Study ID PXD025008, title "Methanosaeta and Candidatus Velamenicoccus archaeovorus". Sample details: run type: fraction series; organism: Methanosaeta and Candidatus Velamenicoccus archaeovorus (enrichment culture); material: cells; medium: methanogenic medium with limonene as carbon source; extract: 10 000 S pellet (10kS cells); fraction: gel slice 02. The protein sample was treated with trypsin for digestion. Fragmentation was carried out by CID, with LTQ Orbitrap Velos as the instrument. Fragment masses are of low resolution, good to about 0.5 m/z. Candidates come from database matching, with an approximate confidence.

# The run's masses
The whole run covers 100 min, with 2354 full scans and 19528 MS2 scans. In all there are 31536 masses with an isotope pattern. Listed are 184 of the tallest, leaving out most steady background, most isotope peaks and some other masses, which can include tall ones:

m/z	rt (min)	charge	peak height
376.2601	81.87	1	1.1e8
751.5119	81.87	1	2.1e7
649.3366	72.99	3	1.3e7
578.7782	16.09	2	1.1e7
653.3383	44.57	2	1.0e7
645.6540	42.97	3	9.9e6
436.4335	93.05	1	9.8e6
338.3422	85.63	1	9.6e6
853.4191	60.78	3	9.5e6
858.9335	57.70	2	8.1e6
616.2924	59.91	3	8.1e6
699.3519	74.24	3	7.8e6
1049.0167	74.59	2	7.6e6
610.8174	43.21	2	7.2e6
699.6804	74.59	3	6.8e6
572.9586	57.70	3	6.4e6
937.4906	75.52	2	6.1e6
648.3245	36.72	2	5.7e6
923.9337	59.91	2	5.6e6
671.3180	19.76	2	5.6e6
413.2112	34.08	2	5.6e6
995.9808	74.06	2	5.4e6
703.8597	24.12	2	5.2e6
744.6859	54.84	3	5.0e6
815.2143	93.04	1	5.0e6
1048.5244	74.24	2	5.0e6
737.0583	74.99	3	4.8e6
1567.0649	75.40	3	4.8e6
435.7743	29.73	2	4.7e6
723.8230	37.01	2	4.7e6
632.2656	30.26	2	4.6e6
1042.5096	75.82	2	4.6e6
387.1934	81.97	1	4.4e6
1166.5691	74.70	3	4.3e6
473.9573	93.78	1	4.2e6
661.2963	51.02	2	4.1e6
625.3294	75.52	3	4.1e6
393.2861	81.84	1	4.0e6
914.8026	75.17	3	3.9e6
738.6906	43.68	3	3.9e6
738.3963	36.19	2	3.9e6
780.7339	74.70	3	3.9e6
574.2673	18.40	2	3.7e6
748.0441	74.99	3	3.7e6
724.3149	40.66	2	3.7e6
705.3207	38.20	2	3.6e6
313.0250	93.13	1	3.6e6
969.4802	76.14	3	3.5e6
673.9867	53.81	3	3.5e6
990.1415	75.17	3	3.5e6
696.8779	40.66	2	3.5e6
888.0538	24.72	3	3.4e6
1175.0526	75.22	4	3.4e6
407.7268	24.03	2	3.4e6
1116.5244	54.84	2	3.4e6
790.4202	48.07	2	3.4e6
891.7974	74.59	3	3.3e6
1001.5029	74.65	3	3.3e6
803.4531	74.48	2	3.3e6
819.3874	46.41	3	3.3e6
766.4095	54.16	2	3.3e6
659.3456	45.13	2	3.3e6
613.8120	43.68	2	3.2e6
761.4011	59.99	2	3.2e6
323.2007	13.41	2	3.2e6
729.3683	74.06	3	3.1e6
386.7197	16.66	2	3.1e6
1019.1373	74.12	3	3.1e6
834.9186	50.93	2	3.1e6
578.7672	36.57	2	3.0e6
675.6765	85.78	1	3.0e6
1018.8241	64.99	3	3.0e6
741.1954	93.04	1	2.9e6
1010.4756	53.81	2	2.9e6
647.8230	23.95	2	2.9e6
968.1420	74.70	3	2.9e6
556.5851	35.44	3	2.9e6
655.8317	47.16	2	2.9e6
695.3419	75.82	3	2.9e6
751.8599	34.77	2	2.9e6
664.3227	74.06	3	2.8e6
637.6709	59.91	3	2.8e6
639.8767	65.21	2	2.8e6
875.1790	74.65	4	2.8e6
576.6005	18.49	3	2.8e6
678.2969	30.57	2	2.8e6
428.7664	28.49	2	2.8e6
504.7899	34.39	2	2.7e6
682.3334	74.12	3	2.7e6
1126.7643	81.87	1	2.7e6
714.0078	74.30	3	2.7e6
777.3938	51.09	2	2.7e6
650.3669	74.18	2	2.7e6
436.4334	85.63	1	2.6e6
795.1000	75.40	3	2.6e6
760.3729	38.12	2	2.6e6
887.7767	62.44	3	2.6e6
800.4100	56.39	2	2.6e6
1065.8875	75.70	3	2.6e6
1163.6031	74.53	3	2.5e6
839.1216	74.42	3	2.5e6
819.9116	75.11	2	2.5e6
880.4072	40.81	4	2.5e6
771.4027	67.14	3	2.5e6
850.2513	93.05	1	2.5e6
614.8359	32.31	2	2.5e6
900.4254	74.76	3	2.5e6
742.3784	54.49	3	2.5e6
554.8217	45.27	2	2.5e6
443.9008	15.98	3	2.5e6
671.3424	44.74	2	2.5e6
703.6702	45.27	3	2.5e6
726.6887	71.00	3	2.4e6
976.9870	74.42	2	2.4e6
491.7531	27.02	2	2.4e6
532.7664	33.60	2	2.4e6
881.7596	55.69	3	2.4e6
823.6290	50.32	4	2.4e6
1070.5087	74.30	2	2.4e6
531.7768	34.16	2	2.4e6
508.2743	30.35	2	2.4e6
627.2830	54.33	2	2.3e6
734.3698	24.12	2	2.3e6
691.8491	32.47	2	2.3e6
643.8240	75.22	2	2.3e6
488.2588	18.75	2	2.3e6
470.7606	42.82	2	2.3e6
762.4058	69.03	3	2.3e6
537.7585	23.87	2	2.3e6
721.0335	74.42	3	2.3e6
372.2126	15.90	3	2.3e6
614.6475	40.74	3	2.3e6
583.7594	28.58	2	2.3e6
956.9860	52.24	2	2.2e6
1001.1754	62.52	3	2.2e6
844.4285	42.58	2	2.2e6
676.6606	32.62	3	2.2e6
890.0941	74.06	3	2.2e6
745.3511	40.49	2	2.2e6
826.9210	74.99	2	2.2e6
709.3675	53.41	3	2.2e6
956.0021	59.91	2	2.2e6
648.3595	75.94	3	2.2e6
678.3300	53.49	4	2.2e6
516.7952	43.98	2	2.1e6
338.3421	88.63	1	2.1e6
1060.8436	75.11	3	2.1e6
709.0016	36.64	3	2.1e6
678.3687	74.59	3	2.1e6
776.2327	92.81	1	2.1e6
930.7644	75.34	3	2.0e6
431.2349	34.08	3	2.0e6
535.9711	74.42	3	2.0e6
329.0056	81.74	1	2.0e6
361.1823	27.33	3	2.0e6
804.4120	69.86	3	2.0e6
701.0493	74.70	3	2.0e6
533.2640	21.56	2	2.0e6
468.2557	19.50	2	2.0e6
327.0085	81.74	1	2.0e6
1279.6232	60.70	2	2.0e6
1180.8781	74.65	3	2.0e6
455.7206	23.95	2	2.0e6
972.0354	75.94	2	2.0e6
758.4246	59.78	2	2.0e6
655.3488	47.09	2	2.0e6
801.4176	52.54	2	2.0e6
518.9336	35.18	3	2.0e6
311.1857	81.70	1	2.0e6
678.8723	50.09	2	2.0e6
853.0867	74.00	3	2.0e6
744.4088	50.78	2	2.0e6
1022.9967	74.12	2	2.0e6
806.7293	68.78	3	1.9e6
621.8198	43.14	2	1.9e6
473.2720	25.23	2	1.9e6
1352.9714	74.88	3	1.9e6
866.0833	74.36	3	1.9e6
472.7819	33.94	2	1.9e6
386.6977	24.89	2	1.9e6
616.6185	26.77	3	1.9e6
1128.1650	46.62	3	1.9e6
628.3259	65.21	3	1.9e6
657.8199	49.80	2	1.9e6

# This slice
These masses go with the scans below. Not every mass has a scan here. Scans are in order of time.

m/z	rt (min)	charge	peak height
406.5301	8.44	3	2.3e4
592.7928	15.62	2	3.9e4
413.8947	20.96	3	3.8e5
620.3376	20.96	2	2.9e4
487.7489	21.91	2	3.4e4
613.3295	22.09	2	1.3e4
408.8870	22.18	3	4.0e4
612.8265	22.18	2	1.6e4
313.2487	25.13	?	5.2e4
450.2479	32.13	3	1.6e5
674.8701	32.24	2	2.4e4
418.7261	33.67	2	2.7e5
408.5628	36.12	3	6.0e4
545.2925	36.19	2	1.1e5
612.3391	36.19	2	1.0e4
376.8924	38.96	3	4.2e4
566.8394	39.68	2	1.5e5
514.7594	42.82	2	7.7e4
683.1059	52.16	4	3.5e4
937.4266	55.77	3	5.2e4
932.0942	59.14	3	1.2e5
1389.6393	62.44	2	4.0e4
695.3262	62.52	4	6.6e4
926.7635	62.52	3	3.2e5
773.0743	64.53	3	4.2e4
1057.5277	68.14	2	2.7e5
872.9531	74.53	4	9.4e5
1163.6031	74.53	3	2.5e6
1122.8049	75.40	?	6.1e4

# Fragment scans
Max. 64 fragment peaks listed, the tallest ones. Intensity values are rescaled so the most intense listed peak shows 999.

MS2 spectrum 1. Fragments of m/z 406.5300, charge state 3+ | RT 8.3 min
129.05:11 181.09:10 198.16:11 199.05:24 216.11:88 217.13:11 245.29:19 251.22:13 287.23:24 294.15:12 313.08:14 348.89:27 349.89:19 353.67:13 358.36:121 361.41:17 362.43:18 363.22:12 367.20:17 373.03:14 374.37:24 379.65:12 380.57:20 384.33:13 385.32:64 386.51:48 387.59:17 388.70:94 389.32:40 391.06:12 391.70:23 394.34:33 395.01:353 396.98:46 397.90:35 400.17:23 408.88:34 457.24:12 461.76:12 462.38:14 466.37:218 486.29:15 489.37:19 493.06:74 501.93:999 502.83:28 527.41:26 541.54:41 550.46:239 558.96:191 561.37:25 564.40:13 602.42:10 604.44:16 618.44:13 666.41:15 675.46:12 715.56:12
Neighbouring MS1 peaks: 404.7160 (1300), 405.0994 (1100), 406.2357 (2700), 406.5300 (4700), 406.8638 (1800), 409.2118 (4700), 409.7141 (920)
Annotated peaks: 199.05: b2-NH3; 216.11: b2; 287.23: b3; 358.36: y6++; 374.37: y3; 408.88: y7++; 466.37: y8++; 501.93: y9++; 527.41: b10-H2O++; 558.96: y10++
Candidate: TNADTPEDARK 0.99

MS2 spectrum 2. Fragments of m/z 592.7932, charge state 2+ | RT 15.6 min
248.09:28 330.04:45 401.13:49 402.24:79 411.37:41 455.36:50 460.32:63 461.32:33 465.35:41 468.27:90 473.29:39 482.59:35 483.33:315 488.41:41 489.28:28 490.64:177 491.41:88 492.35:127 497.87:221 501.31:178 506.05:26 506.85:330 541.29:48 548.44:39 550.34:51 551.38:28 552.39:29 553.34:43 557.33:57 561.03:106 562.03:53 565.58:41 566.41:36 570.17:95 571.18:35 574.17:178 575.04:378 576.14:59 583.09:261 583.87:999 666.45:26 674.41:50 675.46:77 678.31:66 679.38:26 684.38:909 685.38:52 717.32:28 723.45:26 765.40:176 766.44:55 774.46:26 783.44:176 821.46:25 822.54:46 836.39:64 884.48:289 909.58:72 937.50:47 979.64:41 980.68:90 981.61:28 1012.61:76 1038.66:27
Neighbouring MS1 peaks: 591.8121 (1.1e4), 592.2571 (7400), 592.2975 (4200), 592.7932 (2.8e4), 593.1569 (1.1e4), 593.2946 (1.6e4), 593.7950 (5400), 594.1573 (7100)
Annotated peaks: 402.24: b4; 411.37: y3; 468.27: y4; 473.29: a5; 483.33: b5-H2O; 497.87: y9-H2O++; 501.31: b5; 506.85: y9++; 557.33: y10++; 583.87: p-H2O++; 666.45: y6-H2O; 684.38: y6; 685.38: y6 isotope; 717.32: b7; 765.40: y7-H2O; 774.46: b8; 783.44: y7; 884.48: y8; 937.50: b9; 1012.61: y9; 1038.66: b10
Candidate: ATQTVSEGYTK 0.99

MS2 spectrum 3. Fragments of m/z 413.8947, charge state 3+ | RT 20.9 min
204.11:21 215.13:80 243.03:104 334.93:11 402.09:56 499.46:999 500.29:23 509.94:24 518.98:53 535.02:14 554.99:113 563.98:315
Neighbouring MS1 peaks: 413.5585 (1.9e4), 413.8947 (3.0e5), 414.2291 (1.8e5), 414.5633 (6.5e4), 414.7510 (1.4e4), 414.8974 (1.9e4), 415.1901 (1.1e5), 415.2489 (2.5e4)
Annotated peaks: 204.11: y2; 215.13: a2; 243.03: b2; 499.46: y9++; 509.94: b9-H2O++; 518.98: b9++; 554.99: y10-H2O++; 563.98: y10++
Candidate: LESRPPNIEGK 0.90

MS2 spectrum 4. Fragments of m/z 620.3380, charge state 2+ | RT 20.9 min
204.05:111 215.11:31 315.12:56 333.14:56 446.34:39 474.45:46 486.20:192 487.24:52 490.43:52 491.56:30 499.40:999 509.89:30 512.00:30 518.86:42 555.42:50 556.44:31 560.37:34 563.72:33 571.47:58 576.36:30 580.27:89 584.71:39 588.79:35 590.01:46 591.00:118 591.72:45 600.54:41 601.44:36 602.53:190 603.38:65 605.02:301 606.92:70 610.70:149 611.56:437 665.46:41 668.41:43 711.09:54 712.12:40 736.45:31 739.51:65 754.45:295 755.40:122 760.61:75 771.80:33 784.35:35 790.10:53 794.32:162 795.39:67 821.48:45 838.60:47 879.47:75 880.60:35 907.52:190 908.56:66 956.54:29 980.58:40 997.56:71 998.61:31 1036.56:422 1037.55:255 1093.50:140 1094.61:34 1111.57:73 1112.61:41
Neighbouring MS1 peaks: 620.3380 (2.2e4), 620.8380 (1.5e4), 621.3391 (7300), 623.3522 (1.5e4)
Annotated peaks: 204.05: y2; 215.11: a2; 315.12: y3-H2O; 333.14: y3; 446.34: y4; 486.20: b4; 487.24: b4 isotope; 499.40: y9++; 560.37: y5; 611.56: p-H2O++; 736.45: y7-H2O; 754.45: y7; 755.40: y7 isotope; 794.32: b7; 795.39: b7 isotope; 879.47: a8; 907.52: b8; 908.56: b8 isotope; 980.58: y9-NH3; 997.56: y9; 998.61: y9 isotope; 1036.56: b9; 1037.55: b9 isotope; 1093.50: b10; 1094.61: b10 isotope
Candidate: LESRPPNIEGK 0.99

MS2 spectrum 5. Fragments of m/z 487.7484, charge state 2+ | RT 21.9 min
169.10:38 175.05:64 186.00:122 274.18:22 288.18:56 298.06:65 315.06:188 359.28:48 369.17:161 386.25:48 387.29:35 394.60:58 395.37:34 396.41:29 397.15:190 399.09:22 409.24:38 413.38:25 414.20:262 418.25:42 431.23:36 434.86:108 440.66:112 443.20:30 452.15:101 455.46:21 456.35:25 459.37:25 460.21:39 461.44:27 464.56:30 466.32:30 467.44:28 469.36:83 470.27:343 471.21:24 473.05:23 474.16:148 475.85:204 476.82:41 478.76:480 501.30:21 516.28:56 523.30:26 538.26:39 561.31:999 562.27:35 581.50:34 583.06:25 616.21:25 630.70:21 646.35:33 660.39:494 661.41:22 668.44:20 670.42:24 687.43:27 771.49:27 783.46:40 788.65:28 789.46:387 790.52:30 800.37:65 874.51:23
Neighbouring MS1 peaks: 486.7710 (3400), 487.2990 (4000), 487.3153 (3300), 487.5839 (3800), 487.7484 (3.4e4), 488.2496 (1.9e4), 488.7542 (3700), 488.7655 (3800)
Annotated peaks: 169.10: b2-NH3; 175.05: y1; 186.00: b2; 288.18: y2; 298.06: b3-NH3; 315.06: b3; 359.28: y3; 397.15: b4-NH3; 414.20: b4; 452.15: y8++; 456.35: y4-H2O; 474.16: y4; 478.76: p-H2O++; 501.30: b5; 561.31: y5; 562.27: y5 isotope; 616.21: b6; 660.39: y6; 661.41: y6 isotope; 687.43: b7; 771.49: y7-H2O; 789.46: y7; 790.52: y7 isotope; 800.37: b8
Candidate: ANEVSDAIR 0.99

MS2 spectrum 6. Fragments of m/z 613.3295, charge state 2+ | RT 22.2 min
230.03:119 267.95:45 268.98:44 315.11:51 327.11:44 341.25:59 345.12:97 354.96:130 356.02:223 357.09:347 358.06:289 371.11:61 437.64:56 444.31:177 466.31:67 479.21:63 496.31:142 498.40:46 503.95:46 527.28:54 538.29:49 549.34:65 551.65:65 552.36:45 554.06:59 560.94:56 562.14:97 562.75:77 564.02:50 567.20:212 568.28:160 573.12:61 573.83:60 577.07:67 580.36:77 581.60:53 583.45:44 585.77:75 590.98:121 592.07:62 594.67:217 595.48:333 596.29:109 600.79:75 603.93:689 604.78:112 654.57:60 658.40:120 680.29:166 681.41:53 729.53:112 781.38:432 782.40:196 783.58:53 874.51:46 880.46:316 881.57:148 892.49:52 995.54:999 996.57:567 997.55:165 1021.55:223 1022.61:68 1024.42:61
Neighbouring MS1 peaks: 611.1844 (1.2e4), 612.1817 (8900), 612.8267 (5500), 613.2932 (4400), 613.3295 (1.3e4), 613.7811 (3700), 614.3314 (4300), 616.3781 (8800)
Annotated peaks: 230.03: b2; 315.11: y3-H2O; 327.11: b3-H2O; 345.12: b3; 444.31: b4; 479.21: y4-NH3; 496.31: y4; 498.40: y9++; 527.28: b5-H2O; 549.34: y5-H2O; 567.20: y5; 603.93: p-H2O++; 658.40: b6; 680.29: y6; 681.41: y6 isotope; 729.53: b7; 781.38: y7; 782.40: y7 isotope; 874.51: b8-H2O; 880.46: y8; 881.57: y8 isotope; 892.49: b8; 995.54: y9; 996.57: y9 isotope; 1021.55: b9; 1022.61: b9 isotope
Candidate: TKDVTLAYEGK as its M+1 isotope 0.99

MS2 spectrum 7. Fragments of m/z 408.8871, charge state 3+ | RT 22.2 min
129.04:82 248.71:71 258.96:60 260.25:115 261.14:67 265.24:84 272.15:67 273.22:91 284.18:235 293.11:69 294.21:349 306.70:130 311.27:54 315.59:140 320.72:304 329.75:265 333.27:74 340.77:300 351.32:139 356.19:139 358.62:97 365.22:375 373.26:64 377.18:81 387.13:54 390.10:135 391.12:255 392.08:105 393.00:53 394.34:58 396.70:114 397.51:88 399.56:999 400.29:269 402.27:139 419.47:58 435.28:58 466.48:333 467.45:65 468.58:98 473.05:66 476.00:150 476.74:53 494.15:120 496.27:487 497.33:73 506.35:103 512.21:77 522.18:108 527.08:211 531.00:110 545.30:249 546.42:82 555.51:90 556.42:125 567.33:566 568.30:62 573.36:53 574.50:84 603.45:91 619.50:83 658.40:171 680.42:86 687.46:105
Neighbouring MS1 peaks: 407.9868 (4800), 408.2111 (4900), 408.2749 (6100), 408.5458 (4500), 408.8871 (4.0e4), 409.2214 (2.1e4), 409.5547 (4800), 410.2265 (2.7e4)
Annotated peaks: 248.71: y4++; 273.22: b5++; 284.18: y5++; 320.72: b6-H2O++; 329.75: b6++; 333.27: y3; 340.77: y6++; 365.22: b7++; 391.12: y7++; 496.27: y4; 497.33: y4 isotope; 545.30: b5; 546.42: b5 isotope; 567.33: y5; 568.30: y5 isotope; 658.40: b6; 680.42: y6
Candidate: TKDVTLAYEGK 0.99

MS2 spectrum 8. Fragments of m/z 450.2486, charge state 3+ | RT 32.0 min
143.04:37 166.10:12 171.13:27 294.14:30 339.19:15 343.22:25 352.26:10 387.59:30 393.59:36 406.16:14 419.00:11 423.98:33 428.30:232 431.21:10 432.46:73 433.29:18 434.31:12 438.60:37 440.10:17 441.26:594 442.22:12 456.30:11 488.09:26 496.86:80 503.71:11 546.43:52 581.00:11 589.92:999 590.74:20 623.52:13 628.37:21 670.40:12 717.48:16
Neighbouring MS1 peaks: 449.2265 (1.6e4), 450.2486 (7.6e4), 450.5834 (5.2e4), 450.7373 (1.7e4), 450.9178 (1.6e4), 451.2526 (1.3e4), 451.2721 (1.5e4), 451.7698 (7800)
Annotated peaks: 143.04: a2; 171.13: b2; 343.22: y3; 423.98: y8-H2O++; 496.86: y9++; 546.43: y10++; 589.92: y11++; 628.37: y6
Candidate: GISVQHVGDLPAR 0.99

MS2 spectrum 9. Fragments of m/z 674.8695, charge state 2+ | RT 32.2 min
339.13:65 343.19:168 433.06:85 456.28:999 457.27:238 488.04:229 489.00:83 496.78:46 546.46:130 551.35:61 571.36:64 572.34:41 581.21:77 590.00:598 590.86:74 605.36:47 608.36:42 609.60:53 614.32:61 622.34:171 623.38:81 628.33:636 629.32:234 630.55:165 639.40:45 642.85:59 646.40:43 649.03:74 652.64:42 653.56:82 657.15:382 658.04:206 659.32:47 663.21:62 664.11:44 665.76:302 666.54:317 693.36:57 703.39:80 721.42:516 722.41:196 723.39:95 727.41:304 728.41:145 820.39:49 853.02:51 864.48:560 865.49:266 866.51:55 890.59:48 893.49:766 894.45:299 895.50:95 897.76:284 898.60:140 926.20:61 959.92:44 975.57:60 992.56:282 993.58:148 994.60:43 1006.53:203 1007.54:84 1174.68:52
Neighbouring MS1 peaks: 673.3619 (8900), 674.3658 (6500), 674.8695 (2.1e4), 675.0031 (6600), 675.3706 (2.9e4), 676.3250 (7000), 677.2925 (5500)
Same neutral mass as scan 8, in a different charge state and at about the same time. Shared peaks include that scan's y3, y6, y9++, y10++ and y11++.
Annotated peaks: 339.13: b4-H2O; 343.19: y3; 433.06: y8++; 456.28: y4; 496.78: y9++; 546.46: y10++; 571.36: y5; 590.00: y11++; 605.36: b6-NH3; 622.34: b6; 623.38: b6 isotope; 628.33: y6; 629.32: y6 isotope; 646.40: y12++; 665.76: p-H2O++; 693.36: a7; 703.39: b7-H2O; 721.42: b7; 722.41: b7 isotope; 727.41: y7; 728.41: y7 isotope; 864.48: y8; 865.49: y8 isotope; 893.49: b9; 894.45: b9 isotope; 975.57: y9-NH3; 992.56: y9; 993.58: y9 isotope; 1006.53: b10; 1007.54: b10 isotope; 1174.68: b12
Candidate: GISVQHVGDLPAR 0.99

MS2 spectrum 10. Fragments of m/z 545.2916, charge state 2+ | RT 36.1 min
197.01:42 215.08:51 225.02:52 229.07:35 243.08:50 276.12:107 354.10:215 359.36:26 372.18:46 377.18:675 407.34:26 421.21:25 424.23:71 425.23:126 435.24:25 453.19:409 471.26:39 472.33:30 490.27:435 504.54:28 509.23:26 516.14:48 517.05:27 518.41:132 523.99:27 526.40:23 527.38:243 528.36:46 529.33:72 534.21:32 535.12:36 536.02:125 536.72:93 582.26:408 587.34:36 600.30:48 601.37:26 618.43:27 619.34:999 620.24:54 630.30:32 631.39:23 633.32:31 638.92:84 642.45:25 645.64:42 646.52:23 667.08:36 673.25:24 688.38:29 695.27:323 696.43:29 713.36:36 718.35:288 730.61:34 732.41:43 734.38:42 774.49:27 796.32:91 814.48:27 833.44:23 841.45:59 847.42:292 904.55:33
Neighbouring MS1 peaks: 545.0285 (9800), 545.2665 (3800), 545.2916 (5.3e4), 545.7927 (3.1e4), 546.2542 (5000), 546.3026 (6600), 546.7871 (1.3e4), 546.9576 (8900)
Annotated peaks: 215.08: a2; 225.02: b2-H2O; 243.08: b2; 276.12: y2; 354.10: b3-H2O; 372.18: b3; 377.18: y3; 453.19: b4-H2O; 471.26: b4; 490.27: y4; 536.02: p-H2O++; 582.26: b5-H2O; 600.30: b5; 619.34: y5; 620.24: y5 isotope; 695.27: b6-H2O; 696.43: b6-H2O isotope; 713.36: b6; 718.35: y6; 796.32: b7-H2O; 814.48: b7; 847.42: y7
Candidate: EIEVEITTR 0.99

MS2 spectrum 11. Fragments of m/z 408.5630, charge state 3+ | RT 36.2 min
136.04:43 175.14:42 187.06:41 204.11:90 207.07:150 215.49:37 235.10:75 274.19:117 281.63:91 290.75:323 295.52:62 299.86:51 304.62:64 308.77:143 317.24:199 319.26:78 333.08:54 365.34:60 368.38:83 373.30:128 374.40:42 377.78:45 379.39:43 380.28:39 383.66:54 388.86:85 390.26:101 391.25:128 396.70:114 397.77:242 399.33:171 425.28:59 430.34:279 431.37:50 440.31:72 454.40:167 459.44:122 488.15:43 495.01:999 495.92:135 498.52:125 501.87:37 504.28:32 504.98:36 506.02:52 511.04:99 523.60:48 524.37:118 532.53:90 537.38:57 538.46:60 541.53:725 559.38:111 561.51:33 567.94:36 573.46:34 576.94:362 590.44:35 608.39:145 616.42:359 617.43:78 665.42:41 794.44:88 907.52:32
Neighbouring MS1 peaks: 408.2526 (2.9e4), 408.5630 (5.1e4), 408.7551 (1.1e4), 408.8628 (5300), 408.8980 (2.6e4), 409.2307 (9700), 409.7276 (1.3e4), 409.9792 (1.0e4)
Annotated peaks: 204.11: y2; 304.62: b7++; 308.77: y6++; 317.24: y3; 365.34: y7++; 388.86: b9-H2O++; 390.26: b5-H2O; 397.77: b9++; 430.34: y4; 431.37: y4 isotope; 454.40: b10++; 506.02: y10++; 511.04: b11++; 532.53: y11-H2O++; 541.53: y11++; 559.38: y5; 576.94: y12++; 608.39: b7; 616.42: y6; 617.43: y6 isotope; 665.42: b8; 794.44: b9; 907.52: b10
Candidate: AAAHGSLGELLGK 0.99

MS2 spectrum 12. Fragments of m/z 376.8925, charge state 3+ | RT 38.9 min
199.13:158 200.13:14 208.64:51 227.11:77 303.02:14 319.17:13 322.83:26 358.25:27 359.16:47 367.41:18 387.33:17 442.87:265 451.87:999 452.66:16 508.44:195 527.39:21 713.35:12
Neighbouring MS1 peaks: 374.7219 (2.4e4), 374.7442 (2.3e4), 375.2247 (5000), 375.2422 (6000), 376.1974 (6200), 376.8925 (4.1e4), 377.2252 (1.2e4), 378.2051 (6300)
Annotated peaks: 199.13: a2; 208.64: y3++; 227.11: b2; 322.83: y5++; 442.87: y7-H2O++; 451.87: y7++; 508.44: y8++; 713.35: b6
Candidate: LIEELDLKR 0.99

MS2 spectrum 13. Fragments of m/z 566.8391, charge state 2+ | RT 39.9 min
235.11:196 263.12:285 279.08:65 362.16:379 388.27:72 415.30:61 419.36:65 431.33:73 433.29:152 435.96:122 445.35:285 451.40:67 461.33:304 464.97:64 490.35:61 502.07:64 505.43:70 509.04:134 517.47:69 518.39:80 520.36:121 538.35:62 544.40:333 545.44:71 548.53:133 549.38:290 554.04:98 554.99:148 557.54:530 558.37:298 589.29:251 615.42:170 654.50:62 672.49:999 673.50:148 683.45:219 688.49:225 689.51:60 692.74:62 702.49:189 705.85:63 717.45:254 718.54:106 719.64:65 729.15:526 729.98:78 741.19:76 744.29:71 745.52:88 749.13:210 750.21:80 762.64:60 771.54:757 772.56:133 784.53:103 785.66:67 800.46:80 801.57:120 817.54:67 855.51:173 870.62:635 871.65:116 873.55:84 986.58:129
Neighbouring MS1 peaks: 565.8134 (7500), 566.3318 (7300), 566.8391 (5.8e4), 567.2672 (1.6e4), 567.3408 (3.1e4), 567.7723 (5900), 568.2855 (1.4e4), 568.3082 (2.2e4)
Annotated peaks: 235.11: a2; 263.12: b2; 362.16: b3; 388.27: y3; 433.29: a4; 435.96: y9++; 445.35: y4; 461.33: b4; 490.35: a5; 517.47: y10++; 518.39: b5; 544.40: y5; 545.44: y5 isotope; 557.54: p-H2O++; 589.29: b6; 615.42: y6; 654.50: y7-H2O; 672.49: y7; 673.50: y7 isotope; 688.49: b7; 689.51: b7 isotope; 717.45: a8; 745.52: b8; 771.54: y8; 772.56: y8 isotope; 855.51: b9-H2O; 870.62: y9; 871.65: y9 isotope; 873.55: b9; 986.58: b10
Candidate: VYVVGAVGQLK 0.99

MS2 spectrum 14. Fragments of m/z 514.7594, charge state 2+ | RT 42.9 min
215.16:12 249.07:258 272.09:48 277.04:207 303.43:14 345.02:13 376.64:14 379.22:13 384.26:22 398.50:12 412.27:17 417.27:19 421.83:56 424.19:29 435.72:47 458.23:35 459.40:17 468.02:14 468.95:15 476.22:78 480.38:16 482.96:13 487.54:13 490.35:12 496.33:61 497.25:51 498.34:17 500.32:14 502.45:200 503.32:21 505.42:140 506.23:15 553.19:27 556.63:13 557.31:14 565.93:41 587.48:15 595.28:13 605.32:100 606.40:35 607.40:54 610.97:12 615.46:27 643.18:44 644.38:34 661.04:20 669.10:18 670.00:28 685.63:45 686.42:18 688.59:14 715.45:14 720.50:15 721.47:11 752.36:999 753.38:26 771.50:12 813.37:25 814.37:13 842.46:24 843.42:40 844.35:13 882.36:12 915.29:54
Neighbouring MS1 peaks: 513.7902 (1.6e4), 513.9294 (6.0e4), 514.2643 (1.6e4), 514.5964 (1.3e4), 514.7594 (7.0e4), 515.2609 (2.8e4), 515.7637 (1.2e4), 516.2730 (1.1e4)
Annotated peaks: 249.07: a2; 277.04: b2; 424.19: b3; 476.22: y4; 553.19: b4; 605.32: y5; 606.40: y5 isotope; 752.36: y6
Candidate: LYFEPMTK 0.99

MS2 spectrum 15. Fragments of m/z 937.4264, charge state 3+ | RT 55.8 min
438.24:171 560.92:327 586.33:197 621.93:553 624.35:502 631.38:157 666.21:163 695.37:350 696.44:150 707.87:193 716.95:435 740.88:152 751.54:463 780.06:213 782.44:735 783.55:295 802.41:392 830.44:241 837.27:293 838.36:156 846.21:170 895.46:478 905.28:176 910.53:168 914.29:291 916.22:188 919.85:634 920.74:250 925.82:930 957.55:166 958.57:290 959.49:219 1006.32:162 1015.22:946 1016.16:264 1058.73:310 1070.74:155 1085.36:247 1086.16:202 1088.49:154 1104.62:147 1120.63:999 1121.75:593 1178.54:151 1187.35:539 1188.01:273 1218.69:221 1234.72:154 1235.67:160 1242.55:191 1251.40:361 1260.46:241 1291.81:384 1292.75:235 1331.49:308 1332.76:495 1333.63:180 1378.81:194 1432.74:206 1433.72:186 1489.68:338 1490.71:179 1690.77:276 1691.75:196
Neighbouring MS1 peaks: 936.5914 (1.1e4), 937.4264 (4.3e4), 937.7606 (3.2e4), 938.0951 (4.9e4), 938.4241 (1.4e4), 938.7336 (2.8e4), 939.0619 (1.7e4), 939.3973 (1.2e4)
Annotated peaks: 438.24: y3; 560.92: y9++; 624.35: y4; 666.21: b12++; 695.37: y5; 696.44: y5 isotope; 707.87: b13-H2O++; 716.95: b13++; 751.54: b14-H2O++; 780.06: b15-H2O++; 782.44: y6; 783.55: y6 isotope; 802.41: a7 or y15-H2O++; 830.44: b7; 846.21: b16++; 895.46: y7; 958.57: b18++; 1015.22: b19++; 1058.73: b20++; 1088.49: b9; 1120.63: y9; 1121.75: y9 isotope; 1187.35: b22++; 1234.72: y10; 1251.40: b23++; 1260.46: b11; 1291.81: y11; 1292.75: y11 isotope; 1331.49: b12; 1332.76: b24++; 1378.81: y12; 1432.74: b13; 1433.72: b13 isotope; 1690.77: b16; 1691.75: b16 isotope
Candidate: M[+15.9949]STYM[+15.9949]LAEETAATSGNPQLSAWQYK 0.99

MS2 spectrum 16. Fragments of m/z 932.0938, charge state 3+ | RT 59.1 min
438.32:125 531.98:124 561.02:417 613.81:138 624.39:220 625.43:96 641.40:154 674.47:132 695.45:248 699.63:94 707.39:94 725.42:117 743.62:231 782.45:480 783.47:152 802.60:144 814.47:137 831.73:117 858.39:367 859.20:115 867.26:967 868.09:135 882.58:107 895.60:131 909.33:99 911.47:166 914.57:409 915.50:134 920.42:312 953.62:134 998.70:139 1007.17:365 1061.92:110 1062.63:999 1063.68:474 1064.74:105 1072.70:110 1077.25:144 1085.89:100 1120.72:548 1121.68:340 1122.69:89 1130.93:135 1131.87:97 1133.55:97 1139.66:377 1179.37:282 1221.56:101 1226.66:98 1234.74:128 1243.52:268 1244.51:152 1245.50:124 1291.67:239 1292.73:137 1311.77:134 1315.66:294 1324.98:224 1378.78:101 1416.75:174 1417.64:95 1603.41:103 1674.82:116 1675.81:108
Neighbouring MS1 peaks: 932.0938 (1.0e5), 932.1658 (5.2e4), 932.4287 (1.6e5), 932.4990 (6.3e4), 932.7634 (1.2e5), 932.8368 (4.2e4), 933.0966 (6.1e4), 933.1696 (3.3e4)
Annotated peaks: 438.32: y3; 561.02: y9++; 624.39: y4; 625.43: y4 isotope; 695.45: y5; 725.42: b6-H2O; 743.62: b14-H2O++ or b6; 782.45: y6; 783.47: y6 isotope; 802.60: y15-H2O++; 814.47: b7; 895.60: y7; 1007.17: b19++; 1072.70: b9; 1077.25: b21-H2O++; 1120.72: y9; 1121.68: y9 isotope; 1179.37: b22++; 1226.66: b11-H2O; 1234.74: y10; 1243.52: b23++; 1291.67: y11; 1292.73: y11 isotope; 1315.66: b12; 1324.98: b24++; 1378.78: y12; 1416.75: b13; 1417.64: b13 isotope; 1674.82: b16; 1675.81: b16 isotope
Candidate: MSTYM[+15.9949]LAEETAATSGNPQLSAWQYK 0.50 / M[+15.9949]STYMLAEETAATSGNPQLSAWQYK 0.50
Too few site-determining ions to place the modification firmly.

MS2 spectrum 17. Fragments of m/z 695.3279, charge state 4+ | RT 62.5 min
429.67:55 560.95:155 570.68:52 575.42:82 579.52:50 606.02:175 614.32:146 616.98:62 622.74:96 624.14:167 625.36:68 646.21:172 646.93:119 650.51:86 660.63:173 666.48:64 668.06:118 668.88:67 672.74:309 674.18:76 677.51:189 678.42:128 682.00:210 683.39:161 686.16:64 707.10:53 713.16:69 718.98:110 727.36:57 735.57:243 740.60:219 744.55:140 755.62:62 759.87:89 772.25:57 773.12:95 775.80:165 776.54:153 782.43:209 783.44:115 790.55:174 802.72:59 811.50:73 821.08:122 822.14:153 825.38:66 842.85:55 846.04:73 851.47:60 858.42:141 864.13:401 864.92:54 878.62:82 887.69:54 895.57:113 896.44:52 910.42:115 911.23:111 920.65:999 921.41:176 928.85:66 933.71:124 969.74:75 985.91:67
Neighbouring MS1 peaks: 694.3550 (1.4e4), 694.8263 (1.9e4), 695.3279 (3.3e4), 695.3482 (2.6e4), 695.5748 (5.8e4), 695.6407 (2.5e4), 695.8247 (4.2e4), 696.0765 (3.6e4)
Against scan 15, the neutral mass is about 31.97 Da lighter. The peaks in common include that scan's y6, y7 and y9++. Moved by the same mass, divided by the ion's charge: that scan's b12++ to 650.51.
Annotated peaks: 560.95: y9++; 614.32: b5; 650.51: b12++; 727.36: b6; 740.60: y13++; 744.55: b14++; 773.12: b15++; 775.80: y14++; 782.43: y6; 783.44: y6 isotope; 811.50: y15++; 895.57: y7; 896.44: y7 isotope
Candidate: MSTYMLAEETAATSGNPQLSAWQYK 0.90

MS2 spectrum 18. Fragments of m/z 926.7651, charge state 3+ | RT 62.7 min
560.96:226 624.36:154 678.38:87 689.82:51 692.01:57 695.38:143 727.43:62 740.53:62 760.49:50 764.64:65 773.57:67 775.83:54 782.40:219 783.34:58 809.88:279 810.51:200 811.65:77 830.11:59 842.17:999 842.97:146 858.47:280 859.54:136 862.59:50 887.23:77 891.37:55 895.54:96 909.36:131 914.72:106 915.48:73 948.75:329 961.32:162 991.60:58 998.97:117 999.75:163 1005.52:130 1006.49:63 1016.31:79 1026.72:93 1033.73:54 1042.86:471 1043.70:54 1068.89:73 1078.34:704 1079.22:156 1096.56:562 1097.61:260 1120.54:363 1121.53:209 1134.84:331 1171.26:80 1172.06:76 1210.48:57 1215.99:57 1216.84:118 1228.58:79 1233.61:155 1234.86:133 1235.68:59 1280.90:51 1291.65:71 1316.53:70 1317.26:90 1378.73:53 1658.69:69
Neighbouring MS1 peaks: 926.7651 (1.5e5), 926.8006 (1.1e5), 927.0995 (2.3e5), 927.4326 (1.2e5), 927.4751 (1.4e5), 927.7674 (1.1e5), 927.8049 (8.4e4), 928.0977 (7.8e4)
Same neutral mass as scan 17, in a different charge state and at about the same time. Shared peaks include scan 17's b6, y6, y7, y9++, y13++ and y14++.
Annotated peaks: 560.96: y9++; 624.36: y4; 678.38: y5-NH3; 689.82: y12++; 692.01: b13-H2O++; 695.38: y5; 727.43: b6; 740.53: y13++; 775.83: y14++; 782.40: y6; 783.34: y6 isotope; 830.11: b16++; 895.54: y7; 909.36: b8-H2O; 998.97: b19++; 1005.52: y8-H2O; 1026.72: y19++; 1042.86: b20++; 1078.34: b21++; 1120.54: y9; 1121.53: y9 isotope; 1171.26: b22++; 1210.48: b11-H2O; 1228.58: b11; 1280.90: y23++; 1291.65: y11; 1316.53: b24++; 1378.73: y12; 1658.69: b16
Candidate: MSTYMLAEETAATSGNPQLSAWQYK 0.99

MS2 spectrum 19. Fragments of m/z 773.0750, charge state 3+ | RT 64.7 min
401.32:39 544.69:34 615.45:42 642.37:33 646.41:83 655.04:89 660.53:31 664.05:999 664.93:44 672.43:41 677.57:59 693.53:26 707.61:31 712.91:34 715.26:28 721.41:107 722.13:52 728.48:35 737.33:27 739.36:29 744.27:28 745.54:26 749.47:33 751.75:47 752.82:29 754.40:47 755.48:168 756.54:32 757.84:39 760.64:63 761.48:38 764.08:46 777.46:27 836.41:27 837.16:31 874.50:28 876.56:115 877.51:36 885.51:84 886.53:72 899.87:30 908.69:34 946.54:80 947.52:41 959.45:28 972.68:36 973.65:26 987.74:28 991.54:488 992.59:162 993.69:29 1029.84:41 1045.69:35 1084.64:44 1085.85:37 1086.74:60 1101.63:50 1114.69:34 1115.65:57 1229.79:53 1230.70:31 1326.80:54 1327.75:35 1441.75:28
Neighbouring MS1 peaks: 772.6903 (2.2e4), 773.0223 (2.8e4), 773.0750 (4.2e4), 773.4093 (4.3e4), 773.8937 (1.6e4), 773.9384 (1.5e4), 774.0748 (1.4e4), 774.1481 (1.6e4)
Annotated peaks: 615.45: y11++; 646.41: b5; 655.04: y12-H2O++; 664.05: y12++; 721.41: y13++; 749.47: a6; 777.46: b6; 876.56: b7; 877.51: b7 isotope; 908.69: b16++; 946.54: y8; 947.52: y8 isotope; 991.54: b8; 992.59: b8 isotope; 1045.69: y9; 1114.69: y10-H2O; 1115.65: y10-NH3; 1229.79: y11; 1230.70: y11 isotope; 1326.80: y12; 1327.75: y12 isotope; 1441.75: y13
Candidate: RFQTIMVDPPSVDETVEILK 0.99

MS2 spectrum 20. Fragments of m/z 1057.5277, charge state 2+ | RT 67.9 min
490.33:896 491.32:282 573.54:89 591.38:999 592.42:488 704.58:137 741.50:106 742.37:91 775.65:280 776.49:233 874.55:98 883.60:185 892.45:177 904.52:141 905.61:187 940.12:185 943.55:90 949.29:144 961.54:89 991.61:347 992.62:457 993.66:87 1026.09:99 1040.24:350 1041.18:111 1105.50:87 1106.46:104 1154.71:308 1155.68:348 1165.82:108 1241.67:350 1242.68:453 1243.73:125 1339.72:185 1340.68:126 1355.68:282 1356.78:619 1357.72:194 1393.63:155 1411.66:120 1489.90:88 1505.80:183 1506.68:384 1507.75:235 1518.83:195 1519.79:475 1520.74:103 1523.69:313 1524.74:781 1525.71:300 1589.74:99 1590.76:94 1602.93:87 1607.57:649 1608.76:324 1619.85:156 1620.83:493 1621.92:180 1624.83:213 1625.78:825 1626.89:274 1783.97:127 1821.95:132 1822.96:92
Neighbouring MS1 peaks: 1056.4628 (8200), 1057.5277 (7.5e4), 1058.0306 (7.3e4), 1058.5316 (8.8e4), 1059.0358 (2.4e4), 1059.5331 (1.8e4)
Annotated peaks: 490.33: y4; 491.32: y4 isotope; 591.38: y5; 592.42: y5 isotope; 704.58: y6; 741.50: b6-H2O; 904.52: y8; 943.55: b8-NH3; 991.61: y9; 1105.50: b9-H2O; 1106.46: b9-NH3; 1154.71: y10; 1241.67: y11; 1339.72: b11; 1340.68: b11 isotope; 1355.68: y12; 1393.63: b12-NH3; 1505.80: b13-H2O; 1506.68: b13-NH3; 1507.75: b13-NH3 isotope; 1518.83: y13; 1523.69: b13; 1619.85: y14; 1624.83: b14
Candidate: FALYTYNSYSEAITPVFK 0.99

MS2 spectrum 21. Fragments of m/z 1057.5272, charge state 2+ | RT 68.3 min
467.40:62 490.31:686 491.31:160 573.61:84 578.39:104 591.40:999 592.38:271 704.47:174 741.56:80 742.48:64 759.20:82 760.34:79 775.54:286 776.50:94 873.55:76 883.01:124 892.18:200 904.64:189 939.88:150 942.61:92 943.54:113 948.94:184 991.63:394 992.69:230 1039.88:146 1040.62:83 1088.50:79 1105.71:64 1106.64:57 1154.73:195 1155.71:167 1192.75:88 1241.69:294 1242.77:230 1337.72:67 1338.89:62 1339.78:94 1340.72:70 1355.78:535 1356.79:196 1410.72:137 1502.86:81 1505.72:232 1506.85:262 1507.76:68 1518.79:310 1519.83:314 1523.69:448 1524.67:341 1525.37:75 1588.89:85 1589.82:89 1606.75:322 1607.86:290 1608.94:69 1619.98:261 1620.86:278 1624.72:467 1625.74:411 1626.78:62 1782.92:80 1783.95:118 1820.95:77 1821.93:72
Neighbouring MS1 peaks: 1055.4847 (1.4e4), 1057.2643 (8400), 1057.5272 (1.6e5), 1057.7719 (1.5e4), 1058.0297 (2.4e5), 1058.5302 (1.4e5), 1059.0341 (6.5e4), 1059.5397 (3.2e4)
The same precursor as scan 20 and at about the same time. Recurring here: scan 20's y6, y8, y9, y10, y11, y12, y13 and y14.
Annotated peaks: 467.40: a4; 490.31: y4; 491.31: y4 isotope; 578.39: b5-H2O; 591.40: y5; 592.38: y5 isotope; 704.47: y6; 741.56: b6-H2O; 775.54: y7; 776.50: y7 isotope; 873.55: b7; 883.01: y15-H2O++; 892.18: y15++; 904.64: y8; 942.61: b8-H2O; 943.54: b8-NH3; 991.63: y9; 992.69: y9 isotope; 1105.71: b9-H2O; 1154.73: y10; 1155.71: y10 isotope; 1241.69: y11; 1242.77: y11 isotope; 1337.72: y12-H2O; 1338.89: y12-H2O isotope; 1339.78: b11; 1340.72: b11 isotope; 1355.78: y12; 1356.79: y12 isotope; 1410.72: b12; 1505.72: b13-H2O; 1518.79: y13; 1519.83: y13 isotope; 1523.69: b13; 1524.67: b13 isotope; 1606.75: b14-H2O; 1607.86: b14-H2O isotope; 1619.98: y14; 1620.86: y14 isotope; 1624.72: b14; 1625.74: b14 isotope; 1782.92: y15; 1820.95: b16; 1821.93: b16 isotope
Candidate: FALYTYNSYSEAITPVFK 0.99

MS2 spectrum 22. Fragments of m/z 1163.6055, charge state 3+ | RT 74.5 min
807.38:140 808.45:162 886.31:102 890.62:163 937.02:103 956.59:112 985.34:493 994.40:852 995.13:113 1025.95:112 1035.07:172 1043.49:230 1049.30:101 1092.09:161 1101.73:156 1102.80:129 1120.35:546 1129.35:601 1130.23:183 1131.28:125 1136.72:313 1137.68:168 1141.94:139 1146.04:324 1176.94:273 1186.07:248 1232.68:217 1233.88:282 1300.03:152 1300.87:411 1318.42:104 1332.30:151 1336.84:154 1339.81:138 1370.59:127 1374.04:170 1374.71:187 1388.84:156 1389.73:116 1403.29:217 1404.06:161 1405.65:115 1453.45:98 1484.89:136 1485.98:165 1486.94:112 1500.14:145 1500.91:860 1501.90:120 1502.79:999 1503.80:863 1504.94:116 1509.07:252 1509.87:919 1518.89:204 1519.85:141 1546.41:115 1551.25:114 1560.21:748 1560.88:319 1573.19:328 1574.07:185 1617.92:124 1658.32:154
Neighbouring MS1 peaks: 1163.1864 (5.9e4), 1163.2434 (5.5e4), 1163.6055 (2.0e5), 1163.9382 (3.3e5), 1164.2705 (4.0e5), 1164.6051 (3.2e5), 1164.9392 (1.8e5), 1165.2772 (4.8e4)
Annotated peaks: 994.40: b20++ or y20++; 1043.49: y21++; 1120.35: y10; 1129.35: y23++; 1136.72: b24++; 1232.68: b12; 1300.03: b27++; 1370.59: y14-H2O; 1502.79: b15; 1503.80: b15 isotope; 1509.07: b31++; 1560.21: b32++
Candidate: NIVFSGAETSILGNVPTATDLGGGPTEFGTLTPVR 0.90

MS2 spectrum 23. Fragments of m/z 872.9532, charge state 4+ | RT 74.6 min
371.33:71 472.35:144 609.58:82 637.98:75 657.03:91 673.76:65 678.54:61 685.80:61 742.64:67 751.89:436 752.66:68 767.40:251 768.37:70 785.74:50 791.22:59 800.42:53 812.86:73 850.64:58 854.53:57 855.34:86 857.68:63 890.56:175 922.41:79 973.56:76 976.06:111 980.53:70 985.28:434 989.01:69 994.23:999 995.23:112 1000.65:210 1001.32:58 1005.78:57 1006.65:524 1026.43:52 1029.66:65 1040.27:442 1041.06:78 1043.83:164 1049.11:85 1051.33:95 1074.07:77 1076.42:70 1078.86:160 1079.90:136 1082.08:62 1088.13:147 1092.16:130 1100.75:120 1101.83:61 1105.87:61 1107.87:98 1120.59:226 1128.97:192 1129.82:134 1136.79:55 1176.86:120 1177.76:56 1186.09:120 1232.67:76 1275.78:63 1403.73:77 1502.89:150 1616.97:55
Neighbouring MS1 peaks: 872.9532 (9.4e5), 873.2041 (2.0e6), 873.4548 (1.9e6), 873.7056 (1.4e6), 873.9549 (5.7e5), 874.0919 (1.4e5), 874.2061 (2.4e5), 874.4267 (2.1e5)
Same neutral mass as scan 22, at another charge and at about the same time. The peaks in common include scan 22's b12, b15, b24++, y10, y21++ and y23++.
Annotated peaks: 371.33: y3; 472.35: y4; 609.58: y11++; 637.98: y12++; 751.89: y15++ or b15++; 890.56: y8; 985.28: y20-H2O++ or b20-H2O++; 994.23: y20++; 1006.65: b10; 1043.83: y21++; 1051.33: b21++; 1100.75: y22++; 1107.87: b23++; 1120.59: y10; 1128.97: y23++; 1136.79: b24++; 1186.09: y24++; 1232.67: b12; 1403.73: b14; 1502.89: b15; 1616.97: y16
Candidate: NIVFSGAETSILGNVPTATDLGGGPTEFGTLTPVR 0.90

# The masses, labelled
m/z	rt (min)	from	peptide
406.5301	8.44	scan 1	TNADTPEDARK
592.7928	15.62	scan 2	ATQTVSEGYTK
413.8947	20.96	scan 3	LESRPPNIEGK
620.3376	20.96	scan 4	LESRPPNIEGK
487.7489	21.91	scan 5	ANEVSDAIR
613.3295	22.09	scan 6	TKDVTLAYEGK as its M+1 isotope
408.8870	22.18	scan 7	TKDVTLAYEGK
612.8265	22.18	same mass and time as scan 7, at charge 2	TKDVTLAYEGK
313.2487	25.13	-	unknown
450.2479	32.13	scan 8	GISVQHVGDLPAR
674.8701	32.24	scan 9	GISVQHVGDLPAR
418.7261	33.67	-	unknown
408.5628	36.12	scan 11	AAAHGSLGELLGK
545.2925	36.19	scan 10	EIEVEITTR
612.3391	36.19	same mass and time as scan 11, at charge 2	AAAHGSLGELLGK
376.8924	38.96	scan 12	LIEELDLKR
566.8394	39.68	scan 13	VYVVGAVGQLK
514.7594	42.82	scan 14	LYFEPMTK
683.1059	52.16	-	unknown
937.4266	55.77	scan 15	M[+15.9949]STYM[+15.9949]LAEETAATSGNPQLSAWQYK
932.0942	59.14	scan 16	MSTYM[+15.9949]LAEETAATSGNPQLSAWQYK (site uncertain)
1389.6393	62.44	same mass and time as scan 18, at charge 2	MSTYMLAEETAATSGNPQLSAWQYK
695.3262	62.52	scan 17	MSTYMLAEETAATSGNPQLSAWQYK
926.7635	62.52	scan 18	MSTYMLAEETAATSGNPQLSAWQYK
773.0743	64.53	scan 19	RFQTIMVDPPSVDETVEILK
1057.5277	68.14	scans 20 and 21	FALYTYNSYSEAITPVFK
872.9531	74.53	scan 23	NIVFSGAETSILGNVPTATDLGGGPTEFGTLTPVR
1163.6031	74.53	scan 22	NIVFSGAETSILGNVPTATDLGGGPTEFGTLTPVR
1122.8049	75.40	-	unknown